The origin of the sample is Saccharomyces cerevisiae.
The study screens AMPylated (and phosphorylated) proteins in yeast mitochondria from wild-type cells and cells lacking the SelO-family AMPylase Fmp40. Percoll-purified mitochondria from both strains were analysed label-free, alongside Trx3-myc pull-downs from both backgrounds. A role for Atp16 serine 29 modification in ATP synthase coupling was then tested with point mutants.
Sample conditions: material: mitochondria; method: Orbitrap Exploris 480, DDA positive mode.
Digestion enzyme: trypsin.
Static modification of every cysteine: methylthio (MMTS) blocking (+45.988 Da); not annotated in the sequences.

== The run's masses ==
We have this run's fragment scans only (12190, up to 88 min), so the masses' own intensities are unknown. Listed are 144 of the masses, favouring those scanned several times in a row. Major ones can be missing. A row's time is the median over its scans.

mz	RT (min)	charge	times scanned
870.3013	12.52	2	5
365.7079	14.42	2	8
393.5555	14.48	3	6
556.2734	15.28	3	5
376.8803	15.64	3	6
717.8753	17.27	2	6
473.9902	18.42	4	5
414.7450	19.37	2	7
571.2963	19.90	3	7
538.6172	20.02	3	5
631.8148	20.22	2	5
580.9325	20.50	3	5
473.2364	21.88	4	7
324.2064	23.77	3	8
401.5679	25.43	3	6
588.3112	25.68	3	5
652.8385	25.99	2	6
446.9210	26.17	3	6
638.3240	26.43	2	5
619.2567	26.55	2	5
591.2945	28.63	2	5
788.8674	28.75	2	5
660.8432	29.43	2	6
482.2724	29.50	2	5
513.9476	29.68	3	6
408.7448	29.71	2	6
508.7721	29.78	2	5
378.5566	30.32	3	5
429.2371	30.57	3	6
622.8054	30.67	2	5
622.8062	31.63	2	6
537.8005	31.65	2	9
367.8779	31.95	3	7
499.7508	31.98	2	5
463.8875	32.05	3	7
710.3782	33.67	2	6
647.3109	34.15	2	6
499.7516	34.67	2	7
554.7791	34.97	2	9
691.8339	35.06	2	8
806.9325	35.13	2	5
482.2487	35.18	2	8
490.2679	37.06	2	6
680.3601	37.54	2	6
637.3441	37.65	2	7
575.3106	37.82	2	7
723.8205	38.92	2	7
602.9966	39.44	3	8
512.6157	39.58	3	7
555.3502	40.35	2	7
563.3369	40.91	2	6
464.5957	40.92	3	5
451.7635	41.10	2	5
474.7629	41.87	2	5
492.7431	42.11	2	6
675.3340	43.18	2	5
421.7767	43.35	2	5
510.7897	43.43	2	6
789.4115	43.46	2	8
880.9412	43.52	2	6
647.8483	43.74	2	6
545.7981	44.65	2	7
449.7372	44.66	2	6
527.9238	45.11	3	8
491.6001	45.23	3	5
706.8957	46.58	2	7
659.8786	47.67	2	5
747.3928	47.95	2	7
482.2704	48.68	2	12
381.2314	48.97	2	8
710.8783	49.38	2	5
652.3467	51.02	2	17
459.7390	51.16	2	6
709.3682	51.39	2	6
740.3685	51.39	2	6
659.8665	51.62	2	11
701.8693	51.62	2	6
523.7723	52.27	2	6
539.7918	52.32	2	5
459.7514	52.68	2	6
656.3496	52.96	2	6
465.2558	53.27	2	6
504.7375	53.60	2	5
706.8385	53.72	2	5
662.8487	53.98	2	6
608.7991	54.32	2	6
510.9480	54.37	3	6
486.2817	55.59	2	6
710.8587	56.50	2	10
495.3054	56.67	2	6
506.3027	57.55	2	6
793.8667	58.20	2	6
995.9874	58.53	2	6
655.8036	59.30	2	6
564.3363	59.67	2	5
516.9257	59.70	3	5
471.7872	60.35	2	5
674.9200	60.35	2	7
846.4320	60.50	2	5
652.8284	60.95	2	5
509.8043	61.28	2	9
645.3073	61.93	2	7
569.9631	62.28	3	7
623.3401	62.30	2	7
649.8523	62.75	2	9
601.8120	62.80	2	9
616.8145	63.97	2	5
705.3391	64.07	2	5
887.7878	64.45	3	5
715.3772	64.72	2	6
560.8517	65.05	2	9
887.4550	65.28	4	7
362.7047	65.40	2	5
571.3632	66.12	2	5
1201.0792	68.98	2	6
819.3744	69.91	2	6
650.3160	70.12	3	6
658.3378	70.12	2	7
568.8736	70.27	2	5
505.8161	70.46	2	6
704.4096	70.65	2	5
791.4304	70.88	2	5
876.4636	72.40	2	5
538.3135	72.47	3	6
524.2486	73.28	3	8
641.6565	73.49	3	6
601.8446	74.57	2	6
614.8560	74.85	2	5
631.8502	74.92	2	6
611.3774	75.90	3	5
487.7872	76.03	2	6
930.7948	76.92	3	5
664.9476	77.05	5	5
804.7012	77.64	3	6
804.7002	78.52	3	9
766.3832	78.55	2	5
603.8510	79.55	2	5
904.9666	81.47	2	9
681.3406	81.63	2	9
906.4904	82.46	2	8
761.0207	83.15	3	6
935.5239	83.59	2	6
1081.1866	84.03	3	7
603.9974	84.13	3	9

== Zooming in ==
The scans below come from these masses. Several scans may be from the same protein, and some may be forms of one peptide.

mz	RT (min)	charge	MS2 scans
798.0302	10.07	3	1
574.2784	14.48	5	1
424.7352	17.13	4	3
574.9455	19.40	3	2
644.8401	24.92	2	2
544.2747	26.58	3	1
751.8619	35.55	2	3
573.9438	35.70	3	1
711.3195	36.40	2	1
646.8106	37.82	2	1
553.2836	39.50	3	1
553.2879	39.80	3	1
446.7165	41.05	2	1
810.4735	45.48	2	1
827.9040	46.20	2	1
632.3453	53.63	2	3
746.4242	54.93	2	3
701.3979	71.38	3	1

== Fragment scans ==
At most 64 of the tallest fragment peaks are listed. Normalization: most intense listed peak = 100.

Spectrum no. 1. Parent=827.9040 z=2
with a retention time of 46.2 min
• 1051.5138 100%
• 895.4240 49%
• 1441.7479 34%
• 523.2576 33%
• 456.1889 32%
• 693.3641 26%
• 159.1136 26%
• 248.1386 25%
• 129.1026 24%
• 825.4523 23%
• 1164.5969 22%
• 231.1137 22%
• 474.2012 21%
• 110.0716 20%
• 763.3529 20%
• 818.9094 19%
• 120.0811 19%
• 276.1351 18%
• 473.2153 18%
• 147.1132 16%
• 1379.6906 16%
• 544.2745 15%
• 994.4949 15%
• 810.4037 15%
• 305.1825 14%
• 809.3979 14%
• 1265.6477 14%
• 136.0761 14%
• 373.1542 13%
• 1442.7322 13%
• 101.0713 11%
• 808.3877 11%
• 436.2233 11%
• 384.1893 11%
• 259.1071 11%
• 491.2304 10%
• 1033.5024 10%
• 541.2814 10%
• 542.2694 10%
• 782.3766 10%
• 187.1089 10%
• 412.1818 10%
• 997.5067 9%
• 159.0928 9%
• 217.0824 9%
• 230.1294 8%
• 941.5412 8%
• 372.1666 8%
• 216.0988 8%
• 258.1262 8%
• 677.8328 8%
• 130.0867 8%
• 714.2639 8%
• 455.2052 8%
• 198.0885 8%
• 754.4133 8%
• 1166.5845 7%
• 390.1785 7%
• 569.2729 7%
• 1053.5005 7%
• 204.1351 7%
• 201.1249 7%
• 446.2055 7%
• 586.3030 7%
Annotated peaks:
y1	147.1132
y3	305.1825
y4	436.2233
y5	523.2576
y7	693.3641
y8	808.3877
y9	895.4240
y10	994.4949
y11	1051.5138
y12	1164.5969
y13	1265.6477
y14	1379.6906
b2	276.1351
b3	390.1785
b4	491.2304
y1-H2O	129.1026
y1-NH3	130.0867
y11-H2O	1033.5024
b2-H2O	258.1262
b2-NH3	259.1071
b3-H2O	372.1666
b3-NH3	373.1542
b4-H2O	473.2153
b4-NH3	474.2012
b5-H2O	586.3030
a1	101.0713
a2	248.1386
p-H2O^2+	818.9094
internal-VS-CO	159.1136
internal-VS	187.1089
internal-NT-H2O	198.0885
internal-IS	201.1249
internal-NT	216.0988
imm F	120.0811
Peptide: QFNTIGVSDGISMGTK [probable, 90%]

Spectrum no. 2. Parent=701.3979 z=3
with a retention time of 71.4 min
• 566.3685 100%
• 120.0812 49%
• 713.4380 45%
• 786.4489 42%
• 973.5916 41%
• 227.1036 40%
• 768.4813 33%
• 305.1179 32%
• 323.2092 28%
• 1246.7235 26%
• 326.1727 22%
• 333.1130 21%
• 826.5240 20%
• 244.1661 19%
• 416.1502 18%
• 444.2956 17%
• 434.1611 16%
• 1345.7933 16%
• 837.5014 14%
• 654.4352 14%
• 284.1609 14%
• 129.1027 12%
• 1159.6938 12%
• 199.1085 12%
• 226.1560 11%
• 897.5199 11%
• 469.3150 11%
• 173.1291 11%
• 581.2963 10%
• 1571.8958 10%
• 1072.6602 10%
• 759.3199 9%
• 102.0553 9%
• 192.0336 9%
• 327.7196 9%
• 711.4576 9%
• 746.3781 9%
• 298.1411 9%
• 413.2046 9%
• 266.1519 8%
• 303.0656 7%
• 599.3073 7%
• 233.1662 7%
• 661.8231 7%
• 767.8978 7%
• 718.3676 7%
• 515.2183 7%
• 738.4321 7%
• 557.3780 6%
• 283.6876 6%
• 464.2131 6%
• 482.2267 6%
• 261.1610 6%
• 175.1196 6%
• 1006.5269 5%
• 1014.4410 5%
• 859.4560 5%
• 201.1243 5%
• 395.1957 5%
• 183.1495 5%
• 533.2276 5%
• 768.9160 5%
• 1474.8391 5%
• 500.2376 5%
Annotated peaks:
y1	175.1196
y4	444.2956
y5	557.3780
y6	654.4352
y6^2+	327.7196
y7	711.4576
y8	768.4813
y9	897.5199
b7	738.4321
b8	837.5014
imm E	102.0553
imm F	120.0812
Peptide: GFLIGHIVPEAAEGGPIGLVR [probable, 90%]

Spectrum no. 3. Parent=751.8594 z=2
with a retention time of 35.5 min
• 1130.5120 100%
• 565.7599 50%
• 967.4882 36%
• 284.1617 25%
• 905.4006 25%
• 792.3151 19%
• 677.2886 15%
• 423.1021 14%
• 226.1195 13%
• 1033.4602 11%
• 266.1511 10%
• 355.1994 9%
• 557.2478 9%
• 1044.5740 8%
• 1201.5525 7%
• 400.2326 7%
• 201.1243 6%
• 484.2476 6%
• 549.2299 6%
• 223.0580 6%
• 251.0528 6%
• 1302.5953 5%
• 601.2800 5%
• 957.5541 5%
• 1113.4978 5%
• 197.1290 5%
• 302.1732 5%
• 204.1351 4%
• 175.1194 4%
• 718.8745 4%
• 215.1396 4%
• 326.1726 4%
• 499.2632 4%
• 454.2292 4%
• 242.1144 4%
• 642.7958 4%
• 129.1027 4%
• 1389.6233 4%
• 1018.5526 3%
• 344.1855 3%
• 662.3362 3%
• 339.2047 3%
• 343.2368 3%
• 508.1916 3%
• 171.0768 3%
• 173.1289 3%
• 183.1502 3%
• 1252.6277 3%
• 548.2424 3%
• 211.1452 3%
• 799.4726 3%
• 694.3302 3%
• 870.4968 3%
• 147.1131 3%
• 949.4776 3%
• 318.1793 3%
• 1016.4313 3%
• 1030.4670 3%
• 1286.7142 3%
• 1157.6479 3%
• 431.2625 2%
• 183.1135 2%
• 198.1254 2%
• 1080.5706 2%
Annotated peaks:
y1	175.1194
y3	400.2326
y4	549.2299
y5	677.2886
y6	792.3151
y7	905.4006
y8	1033.4602
y9	1130.5120
y9^2+	565.7599
y10	1201.5525
y10^2+	601.2800
y11	1302.5953
y12	1389.6233
b2	201.1243
b3	302.1732
y8-NH3	1016.4313
y9-NH3^2+	557.2478
y11-H2O^2+	642.7958
b2-H2O	183.1135
b3-H2O	284.1617
b4-H2O	355.1994
a2	173.1289
internal-PQ-CO	198.1254
internal-PQ	226.1195
internal-PQL	339.2047
internal-PQLD	454.2292
Peptide: ISTAPQLDQCPQR [secure, 99%]

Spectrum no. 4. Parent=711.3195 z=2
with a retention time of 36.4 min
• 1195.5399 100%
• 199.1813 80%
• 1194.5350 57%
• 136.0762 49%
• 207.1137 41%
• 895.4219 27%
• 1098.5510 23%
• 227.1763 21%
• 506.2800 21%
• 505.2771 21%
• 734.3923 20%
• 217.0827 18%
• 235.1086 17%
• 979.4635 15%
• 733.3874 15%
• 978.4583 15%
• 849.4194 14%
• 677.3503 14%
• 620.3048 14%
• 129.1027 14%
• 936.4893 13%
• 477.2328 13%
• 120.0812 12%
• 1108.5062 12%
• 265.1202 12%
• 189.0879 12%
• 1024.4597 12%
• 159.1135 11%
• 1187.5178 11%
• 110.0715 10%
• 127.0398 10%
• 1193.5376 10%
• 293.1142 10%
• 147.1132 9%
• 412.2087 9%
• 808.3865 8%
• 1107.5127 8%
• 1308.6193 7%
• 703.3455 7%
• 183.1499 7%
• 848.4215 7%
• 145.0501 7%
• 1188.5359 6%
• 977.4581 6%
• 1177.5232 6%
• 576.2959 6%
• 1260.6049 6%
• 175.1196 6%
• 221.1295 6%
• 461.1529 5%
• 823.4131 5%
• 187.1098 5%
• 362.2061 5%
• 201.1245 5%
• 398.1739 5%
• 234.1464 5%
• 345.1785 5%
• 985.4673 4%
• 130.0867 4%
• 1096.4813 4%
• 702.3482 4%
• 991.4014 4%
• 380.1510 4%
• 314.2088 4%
Annotated peaks:
y1	147.1132
y2	234.1464
y3	362.2061
y4	477.2328
y5	576.2959
y6	677.3503
y7	808.3865
y8	895.4219
y9	1024.4597
y10	1187.5178
b2	235.1086
b3	398.1739
y1-H2O	129.1027
y1-NH3	130.0867
y3-NH3	345.1785
a2	207.1137
imm F	120.0812
imm Y	136.0762
Peptide: SFYESMTVDQSK [secure, 99%]

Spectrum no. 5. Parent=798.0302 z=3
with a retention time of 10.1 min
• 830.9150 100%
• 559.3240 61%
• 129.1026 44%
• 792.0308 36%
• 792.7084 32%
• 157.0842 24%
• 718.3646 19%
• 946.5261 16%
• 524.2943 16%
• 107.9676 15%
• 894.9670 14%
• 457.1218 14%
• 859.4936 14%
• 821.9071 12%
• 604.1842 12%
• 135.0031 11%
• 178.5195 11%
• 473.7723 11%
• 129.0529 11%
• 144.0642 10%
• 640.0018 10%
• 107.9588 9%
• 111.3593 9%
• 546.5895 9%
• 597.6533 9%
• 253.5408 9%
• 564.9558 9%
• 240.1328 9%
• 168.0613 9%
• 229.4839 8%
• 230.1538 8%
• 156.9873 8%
Annotated peaks:
y5	559.3240
y8	859.4936
y9	946.5261
y9^2+	473.7723
y10^2+	524.2943
y14^2+	718.3646
y16^2+	830.9150
y17^2+	894.9670
b5	604.1842
y16-H2O^2+	821.9071
b4-H2O	457.1218
p-H2O^3+	792.0308
Peptide: EDDDEKPQSGDETSATKPLSSR [probable, 90%]

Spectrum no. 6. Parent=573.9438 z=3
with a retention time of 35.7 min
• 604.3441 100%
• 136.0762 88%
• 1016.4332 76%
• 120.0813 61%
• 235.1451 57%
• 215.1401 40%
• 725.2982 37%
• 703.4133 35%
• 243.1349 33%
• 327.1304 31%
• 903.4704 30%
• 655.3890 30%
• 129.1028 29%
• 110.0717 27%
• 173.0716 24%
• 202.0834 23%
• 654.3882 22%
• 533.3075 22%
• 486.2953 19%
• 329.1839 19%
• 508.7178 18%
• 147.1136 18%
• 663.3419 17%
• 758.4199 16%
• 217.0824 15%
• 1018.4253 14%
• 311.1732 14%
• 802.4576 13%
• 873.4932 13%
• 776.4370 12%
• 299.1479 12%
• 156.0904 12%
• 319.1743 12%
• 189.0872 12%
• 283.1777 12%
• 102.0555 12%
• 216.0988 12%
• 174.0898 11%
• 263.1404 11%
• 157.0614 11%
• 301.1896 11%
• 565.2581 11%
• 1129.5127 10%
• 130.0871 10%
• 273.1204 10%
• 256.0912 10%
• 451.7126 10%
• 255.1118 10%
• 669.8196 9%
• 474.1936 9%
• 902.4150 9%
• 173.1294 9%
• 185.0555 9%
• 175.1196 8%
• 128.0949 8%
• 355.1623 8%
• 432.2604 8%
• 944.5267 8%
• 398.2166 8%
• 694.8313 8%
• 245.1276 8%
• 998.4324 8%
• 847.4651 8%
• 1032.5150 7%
Annotated peaks:
y1	147.1136
y7	725.2982
y10	1016.4332
y10^2+	508.7178
y11	1129.5127
y11^2+	565.2581
b2	263.1404
y1-H2O	129.1028
y1-NH3	130.0871
y10-H2O	998.4324
b2-H2O	245.1276
a2	235.1451
internal-GGT	216.0988
internal-GGTI	329.1839
imm H	110.0717
imm Y	136.0762
Peptide: VYGGTILPGHPTCGSSK [probable, 85%]

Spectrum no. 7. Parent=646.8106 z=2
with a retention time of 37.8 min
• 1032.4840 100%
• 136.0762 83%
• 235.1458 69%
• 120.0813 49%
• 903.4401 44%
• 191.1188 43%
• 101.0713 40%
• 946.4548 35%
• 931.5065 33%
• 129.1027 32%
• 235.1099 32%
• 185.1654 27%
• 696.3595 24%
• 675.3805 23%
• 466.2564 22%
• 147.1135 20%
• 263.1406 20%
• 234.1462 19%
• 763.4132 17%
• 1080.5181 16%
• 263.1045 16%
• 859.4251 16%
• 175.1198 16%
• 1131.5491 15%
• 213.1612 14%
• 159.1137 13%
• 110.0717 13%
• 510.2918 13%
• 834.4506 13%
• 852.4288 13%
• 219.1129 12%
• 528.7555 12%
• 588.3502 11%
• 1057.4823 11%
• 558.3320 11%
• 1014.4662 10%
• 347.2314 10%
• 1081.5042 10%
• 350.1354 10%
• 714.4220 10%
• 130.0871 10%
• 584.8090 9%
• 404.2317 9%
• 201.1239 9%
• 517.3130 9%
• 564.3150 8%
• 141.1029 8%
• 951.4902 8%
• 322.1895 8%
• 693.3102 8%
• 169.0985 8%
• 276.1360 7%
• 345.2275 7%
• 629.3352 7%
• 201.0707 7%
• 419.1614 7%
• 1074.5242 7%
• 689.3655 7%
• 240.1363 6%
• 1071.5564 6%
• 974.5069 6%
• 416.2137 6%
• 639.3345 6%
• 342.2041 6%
Annotated peaks:
y1	147.1135
y2	234.1462
y3	347.2314
y4	510.2918
y5	639.3345
y6	696.3595
y7	859.4251
y8	946.4548
y9	1074.5242
b2	219.1129
y1-H2O	129.1027
y1-NH3	130.0871
y9-NH3	1057.4823
y9-H2O^2+	528.7555
a2	191.1188
internal-YGE	350.1354
imm Q	101.0713
imm F	120.0813
imm Y	136.0762
Peptide: AFQSYGEYISK [secure, 99%]

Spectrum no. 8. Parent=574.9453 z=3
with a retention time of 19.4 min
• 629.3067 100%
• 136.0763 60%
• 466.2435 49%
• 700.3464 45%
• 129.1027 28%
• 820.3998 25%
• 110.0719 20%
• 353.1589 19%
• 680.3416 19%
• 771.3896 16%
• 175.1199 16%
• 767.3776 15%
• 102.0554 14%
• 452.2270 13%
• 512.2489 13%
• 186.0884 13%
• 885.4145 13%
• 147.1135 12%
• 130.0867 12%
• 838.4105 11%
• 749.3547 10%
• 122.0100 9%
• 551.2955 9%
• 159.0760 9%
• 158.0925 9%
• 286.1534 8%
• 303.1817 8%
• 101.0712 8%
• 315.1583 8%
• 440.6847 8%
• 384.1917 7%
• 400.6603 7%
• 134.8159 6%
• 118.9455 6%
Annotated peaks: nothing assigned
Peptide: none found

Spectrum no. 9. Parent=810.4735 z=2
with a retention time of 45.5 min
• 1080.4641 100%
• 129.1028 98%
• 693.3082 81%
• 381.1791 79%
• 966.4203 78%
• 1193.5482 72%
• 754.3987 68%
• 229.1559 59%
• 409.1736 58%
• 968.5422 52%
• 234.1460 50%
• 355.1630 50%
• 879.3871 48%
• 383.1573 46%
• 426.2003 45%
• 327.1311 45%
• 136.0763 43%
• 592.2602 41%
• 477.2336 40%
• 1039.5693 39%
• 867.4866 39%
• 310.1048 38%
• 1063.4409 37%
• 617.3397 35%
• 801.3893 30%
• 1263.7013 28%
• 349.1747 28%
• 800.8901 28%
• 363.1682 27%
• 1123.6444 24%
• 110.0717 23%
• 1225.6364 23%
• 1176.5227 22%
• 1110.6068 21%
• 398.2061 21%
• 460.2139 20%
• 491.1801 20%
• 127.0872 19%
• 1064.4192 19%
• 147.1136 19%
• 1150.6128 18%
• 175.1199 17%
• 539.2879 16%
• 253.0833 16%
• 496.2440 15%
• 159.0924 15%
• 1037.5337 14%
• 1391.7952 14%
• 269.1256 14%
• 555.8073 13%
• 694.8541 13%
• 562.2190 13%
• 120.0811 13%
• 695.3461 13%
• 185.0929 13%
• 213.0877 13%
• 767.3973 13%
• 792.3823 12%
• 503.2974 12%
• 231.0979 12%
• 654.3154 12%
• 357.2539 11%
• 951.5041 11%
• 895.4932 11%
Annotated peaks:
y2	229.1559
y3	357.2539
y10	1123.6444
b10	1037.5337
b11	1150.6128
b12	1263.7013
b13	1391.7952
Peptide: KAPSLPEGQEIIKPL [favoured, 75%]

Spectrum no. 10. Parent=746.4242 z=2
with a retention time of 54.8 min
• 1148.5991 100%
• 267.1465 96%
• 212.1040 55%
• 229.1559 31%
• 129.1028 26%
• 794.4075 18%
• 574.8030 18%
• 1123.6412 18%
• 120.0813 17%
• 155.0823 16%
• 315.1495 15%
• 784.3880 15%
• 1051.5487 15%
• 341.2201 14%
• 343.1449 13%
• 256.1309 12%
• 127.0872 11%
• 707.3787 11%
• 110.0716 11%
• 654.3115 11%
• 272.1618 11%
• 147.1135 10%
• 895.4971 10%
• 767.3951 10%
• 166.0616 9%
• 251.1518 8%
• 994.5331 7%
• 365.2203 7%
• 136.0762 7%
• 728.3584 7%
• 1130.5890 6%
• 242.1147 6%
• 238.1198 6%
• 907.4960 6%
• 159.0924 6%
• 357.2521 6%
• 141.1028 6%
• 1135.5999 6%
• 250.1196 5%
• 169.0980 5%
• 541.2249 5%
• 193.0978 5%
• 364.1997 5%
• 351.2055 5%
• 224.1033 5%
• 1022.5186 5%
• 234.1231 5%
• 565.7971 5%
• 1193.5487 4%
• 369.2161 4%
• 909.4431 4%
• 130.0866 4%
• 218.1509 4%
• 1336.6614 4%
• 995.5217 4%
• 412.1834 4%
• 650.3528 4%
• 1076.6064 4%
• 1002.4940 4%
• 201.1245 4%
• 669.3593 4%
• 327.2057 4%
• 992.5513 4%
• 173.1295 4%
Annotated peaks:
y2	229.1559
y3	357.2521
y10	1123.6412
b2	169.0980
b3	256.1309
b4	369.2161
b9	909.4431
b10	1022.5186
b11	1135.5999
b3-H2O	238.1198
b4-H2O	351.2055
a2	141.1028
a4	341.2201
Peptide: APSLPEGQEIIKPL [probable, 90%]

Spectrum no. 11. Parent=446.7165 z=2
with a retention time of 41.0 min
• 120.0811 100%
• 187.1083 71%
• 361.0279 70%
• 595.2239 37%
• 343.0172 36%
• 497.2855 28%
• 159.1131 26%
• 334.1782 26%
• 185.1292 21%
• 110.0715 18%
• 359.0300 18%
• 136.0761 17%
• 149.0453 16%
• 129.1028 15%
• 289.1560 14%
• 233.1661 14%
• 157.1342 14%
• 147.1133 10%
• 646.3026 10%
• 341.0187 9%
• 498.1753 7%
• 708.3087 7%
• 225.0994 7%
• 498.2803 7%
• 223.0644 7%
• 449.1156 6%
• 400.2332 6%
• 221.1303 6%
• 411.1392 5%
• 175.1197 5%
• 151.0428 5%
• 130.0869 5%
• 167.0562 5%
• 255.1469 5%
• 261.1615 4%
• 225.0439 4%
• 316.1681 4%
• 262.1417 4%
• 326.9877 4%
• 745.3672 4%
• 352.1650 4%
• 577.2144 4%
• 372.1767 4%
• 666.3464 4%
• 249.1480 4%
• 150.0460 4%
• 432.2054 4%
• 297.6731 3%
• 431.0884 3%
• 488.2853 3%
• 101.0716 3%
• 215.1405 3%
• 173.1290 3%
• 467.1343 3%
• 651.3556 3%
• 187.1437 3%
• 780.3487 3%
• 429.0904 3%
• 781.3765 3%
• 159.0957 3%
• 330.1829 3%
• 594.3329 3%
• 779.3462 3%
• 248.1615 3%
Annotated peaks:
y1	147.1133
y2	262.1417
y3	411.1392
y4	498.1753
y5	595.2239
y6	708.3087
y7	779.3462
b2	185.1292
y1-H2O	129.1028
y1-NH3	130.0869
y5-H2O	577.2144
a2	157.1342
Peptide: IAIPSCDK [secure, 99%]

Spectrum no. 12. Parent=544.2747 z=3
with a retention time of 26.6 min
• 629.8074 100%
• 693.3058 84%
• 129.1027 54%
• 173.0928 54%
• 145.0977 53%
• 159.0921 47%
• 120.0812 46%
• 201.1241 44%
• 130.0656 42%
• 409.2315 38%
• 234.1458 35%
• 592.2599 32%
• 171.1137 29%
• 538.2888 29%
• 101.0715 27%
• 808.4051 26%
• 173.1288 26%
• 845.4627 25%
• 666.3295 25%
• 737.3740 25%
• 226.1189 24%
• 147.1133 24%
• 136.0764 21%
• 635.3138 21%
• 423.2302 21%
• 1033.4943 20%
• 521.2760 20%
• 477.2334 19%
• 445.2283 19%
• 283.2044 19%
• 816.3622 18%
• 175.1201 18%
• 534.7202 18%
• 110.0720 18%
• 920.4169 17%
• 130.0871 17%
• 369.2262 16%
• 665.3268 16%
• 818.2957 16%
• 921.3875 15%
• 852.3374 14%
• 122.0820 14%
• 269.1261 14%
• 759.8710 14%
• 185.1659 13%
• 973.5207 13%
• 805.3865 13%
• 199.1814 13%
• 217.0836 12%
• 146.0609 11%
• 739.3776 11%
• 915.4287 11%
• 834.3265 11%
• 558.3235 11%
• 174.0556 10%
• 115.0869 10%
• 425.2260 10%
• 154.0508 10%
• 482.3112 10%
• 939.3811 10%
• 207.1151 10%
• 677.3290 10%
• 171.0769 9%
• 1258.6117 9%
Relative to scan 3, the neutral mass is about 128.10 Da heavier. The peaks in common include that scan's b2. Moved by the same mass: scan 3's y4 to 677.3290 (y5 here), y5 to 805.3865 (y6 here), y6 to 920.4169 (y7 here), y7 to 1033.4943 (y8 here), y9 to 1258.6117 (y10 here).
Annotated peaks:
y1	147.1133
y5	677.3290
y6	805.3865
y7	920.4169
y8	1033.4943
y10	1258.6117
y10^2+	629.8074
y11^2+	665.3268
b2	201.1241
y1-H2O	129.1027
y1-NH3	130.0871
a2	173.1288
imm Q	101.0715
Peptide: ISTAPQLDQCPQRK [secure, 99%]

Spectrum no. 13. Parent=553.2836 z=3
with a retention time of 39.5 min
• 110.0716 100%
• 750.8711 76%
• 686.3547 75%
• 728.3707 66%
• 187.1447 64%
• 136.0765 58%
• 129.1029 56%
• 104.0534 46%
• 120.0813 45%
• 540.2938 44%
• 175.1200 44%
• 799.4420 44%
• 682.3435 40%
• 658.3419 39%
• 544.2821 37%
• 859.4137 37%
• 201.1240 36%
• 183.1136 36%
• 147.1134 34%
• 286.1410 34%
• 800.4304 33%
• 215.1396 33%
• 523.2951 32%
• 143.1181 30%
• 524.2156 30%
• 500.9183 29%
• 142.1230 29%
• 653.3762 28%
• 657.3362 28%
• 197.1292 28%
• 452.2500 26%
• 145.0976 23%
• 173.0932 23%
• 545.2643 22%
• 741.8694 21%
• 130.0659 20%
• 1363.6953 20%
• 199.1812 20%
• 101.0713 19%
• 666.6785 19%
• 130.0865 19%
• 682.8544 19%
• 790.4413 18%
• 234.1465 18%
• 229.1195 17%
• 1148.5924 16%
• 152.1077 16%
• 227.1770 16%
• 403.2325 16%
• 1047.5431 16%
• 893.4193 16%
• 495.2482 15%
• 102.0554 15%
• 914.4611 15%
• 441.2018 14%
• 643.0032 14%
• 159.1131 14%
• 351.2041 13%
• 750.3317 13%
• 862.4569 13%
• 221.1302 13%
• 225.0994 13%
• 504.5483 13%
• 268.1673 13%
Annotated peaks:
y1	147.1134
y3	351.2041
y4	452.2500
y5	523.2951
y6	686.3547
y7	799.4420
b7	657.3362
b8	728.3707
b9	859.4137
y1-H2O	129.1029
y1-NH3	130.0865
imm Q	101.0713
imm M	104.0534
imm F	120.0813
imm Y	136.0765
Peptide: KGQGASQAMLYATGFK [secure, 99%]

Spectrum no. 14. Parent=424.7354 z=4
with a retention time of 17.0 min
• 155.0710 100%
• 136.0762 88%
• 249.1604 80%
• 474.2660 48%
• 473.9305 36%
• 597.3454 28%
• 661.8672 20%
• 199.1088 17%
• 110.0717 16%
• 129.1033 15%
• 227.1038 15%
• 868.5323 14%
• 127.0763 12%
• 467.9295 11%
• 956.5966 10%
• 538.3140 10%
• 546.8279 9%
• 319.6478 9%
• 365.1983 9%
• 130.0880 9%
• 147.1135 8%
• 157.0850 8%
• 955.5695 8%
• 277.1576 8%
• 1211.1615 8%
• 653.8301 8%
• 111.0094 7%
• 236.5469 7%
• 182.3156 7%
Annotated peaks:
y1	147.1135
y7	868.5323
y8	955.5695
y9^2+	546.8279
y10^2+	597.3454
y11^2+	661.8672
y12^3+	473.9305
b2	277.1576
y1-H2O	129.1033
y1-NH3	130.0880
y9-NH3^2+	538.3140
a2	249.1604
internal-PE-CO	199.1088
internal-PE	227.1038
imm H	110.0717
imm Y	136.0762
y12^3+ isotope	474.2660
Peptide: YIPETHSNLQRPIK [secure, 99%]

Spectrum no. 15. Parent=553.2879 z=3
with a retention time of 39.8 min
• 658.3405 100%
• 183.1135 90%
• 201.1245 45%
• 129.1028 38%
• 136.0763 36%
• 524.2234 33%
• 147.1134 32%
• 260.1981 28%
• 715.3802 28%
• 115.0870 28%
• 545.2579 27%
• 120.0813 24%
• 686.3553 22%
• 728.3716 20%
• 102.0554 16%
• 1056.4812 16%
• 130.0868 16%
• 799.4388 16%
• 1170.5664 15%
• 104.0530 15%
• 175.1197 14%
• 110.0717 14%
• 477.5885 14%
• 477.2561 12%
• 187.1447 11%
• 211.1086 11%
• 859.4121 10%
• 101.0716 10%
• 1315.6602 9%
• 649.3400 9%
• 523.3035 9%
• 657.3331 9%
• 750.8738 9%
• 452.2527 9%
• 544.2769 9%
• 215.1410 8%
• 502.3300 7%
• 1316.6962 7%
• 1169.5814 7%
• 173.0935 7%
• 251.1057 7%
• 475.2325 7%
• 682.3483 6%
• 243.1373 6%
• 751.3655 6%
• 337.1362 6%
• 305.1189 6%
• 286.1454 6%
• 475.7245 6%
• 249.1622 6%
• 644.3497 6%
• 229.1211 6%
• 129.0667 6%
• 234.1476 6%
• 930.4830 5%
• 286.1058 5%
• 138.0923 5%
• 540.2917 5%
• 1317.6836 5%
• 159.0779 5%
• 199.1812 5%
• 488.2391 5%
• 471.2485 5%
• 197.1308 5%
Same precursor as scan 13 and at about the same time. The peaks in common include that scan's b7, b8, b9, y1, y4, y6 and y7.
Annotated peaks:
y1	147.1134
y4	452.2527
y6	686.3553
y7	799.4388
y8	930.4830
b7	657.3331
b8	728.3716
b9	859.4121
y1-H2O	129.1028
y1-NH3	130.0868
imm Q	101.0716
imm M	104.0530
imm F	120.0813
imm Y	136.0763
Peptide: KGQGASQAMLYATGFK [probable, 85%]

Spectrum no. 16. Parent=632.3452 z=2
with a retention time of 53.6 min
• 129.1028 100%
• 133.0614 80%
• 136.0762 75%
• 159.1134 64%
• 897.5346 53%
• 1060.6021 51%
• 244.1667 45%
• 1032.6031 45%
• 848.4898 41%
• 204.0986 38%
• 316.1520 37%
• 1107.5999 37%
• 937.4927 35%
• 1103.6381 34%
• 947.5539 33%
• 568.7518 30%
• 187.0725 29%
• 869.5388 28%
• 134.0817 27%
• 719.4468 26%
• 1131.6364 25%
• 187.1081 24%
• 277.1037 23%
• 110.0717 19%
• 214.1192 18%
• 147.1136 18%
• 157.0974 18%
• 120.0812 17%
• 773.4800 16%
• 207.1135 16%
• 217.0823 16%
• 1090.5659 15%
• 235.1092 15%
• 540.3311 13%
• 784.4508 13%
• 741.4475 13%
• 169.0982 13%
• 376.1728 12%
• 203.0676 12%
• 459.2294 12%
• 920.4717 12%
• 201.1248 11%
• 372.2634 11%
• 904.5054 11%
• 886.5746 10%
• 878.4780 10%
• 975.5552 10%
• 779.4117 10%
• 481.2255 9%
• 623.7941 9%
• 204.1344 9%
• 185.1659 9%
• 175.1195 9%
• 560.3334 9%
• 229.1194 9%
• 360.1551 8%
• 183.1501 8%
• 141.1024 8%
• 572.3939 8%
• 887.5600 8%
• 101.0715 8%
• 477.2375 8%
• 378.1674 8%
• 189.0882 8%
Annotated peaks: nothing assigned
Peptide: unknown

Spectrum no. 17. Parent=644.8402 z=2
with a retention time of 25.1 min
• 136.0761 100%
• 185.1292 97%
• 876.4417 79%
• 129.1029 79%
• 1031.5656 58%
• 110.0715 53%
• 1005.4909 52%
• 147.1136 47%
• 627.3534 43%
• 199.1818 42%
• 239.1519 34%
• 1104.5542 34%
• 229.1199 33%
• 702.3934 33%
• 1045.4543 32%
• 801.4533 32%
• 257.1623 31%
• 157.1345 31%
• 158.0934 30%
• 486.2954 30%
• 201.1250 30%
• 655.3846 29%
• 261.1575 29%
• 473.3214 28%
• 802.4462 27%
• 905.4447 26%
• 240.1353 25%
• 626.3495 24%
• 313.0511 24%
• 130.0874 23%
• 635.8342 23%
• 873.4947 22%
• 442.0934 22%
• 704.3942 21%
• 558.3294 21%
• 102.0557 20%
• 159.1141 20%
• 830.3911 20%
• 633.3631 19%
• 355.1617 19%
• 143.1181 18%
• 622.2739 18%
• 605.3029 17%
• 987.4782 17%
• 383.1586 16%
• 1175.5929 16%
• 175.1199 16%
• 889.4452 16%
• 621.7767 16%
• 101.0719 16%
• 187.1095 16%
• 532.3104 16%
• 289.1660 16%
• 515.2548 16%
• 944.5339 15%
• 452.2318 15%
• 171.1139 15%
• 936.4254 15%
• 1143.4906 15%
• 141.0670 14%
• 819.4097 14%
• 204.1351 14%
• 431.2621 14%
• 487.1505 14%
Annotated peaks:
y1	147.1136
y2	261.1575
y9	1104.5542
y10	1175.5929
b2	185.1292
b7	802.4462
y1-H2O	129.1029
y1-NH3	130.0874
a2	157.1345
p-H2O^2+	635.8342
imm E	102.0557
Peptide: LAELFDLPENK [uncertain, 45%]

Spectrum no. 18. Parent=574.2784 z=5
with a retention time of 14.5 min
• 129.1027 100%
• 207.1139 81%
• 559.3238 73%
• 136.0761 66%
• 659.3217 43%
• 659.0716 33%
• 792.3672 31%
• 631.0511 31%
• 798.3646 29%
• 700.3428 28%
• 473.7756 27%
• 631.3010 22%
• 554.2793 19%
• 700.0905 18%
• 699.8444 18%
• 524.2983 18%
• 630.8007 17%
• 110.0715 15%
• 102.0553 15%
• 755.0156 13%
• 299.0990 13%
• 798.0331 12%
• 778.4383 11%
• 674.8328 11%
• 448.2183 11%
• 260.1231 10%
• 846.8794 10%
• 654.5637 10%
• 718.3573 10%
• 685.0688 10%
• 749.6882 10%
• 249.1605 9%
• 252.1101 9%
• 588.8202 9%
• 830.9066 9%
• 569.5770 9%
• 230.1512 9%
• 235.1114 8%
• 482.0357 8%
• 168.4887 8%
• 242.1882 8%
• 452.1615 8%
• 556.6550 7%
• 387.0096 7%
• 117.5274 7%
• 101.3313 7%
Relative to scan 5, the neutral mass is about 475.29 Da heavier. The peaks in common include that scan's y5, y9^2+, y10^2+, y14^2+ and y16^2+.
Annotated peaks:
y5	559.3238
y9^2+	473.7756
y10^2+	524.2983
y11^2+	588.8202
y13^2+	674.8328
y14^2+	718.3573
y16^2+	830.9066
y16^3+	554.2793
y21^3+	755.0156
y22^3+	798.0331
b2	235.1114
a2	207.1139
internal-TSA	260.1231
imm E	102.0553
imm Y	136.0761
y22^3+ isotope	798.3646
Peptide: AYIKEDDDEKPQSGDETSATKPLSSR [probable, 90%]

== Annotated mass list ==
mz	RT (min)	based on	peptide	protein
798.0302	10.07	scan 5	EDDDEKPQSGDETSATKPLSSR	GTT3
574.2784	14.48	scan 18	AYIKEDDDEKPQSGDETSATKPLSSR	GTT3
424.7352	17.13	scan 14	YIPETHSNLQRPIK	YCK3
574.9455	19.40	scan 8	no label	-
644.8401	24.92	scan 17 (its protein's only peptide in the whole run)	LAELFDLPENK (only a guess)	NIP1, if the peptide is right (rests on one peptide)
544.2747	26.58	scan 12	ISTAPQLDQCPQRK	MRPS12
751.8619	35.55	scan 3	ISTAPQLDQCPQR	MRPS12
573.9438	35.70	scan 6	VYGGTILPGHPTCGSSK	ILV3
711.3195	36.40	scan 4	SFYESMTVDQSK	GTT3
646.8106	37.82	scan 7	AFQSYGEYISK	ILV3
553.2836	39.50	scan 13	KGQGASQAMLYATGFK	ILV3
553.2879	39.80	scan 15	KGQGASQAMLYATGFK	ILV3
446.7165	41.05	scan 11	IAIPSCDK	ILV3
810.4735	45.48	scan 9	KAPSLPEGQEIIKPL (uncertain)	ILV3, if the peptide is right
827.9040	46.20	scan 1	QFNTIGVSDGISMGTK	ILV3
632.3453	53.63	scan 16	no label	-
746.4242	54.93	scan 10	APSLPEGQEIIKPL	ILV3
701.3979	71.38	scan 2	GFLIGHIVPEAAEGGPIGLVR	ILV3

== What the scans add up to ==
- Scans 1, 2, 6, 7, 10, 11, 13 and 15: 7 peptides of Dihydroxy-acid dehydratase, mitochondrial (ILV3, P39522). These scans cover residues 34-49, 94-109, 138-145, 164-180, 190-200, 382-395 and 505-525 of its 585 residues. Scan 9 may belong here too.
- Scans 3 and 12: 2 peptides of Small ribosomal subunit protein uS12m (MRPS12, P53732). These scans cover residues 46-59 of its 153 residues.
- Scans 4, 5 and 18: 3 peptides of Glutathione transferase 3 (GTT3, P39996). These scans cover residues 62-73 and 104-129 of its 337 residues.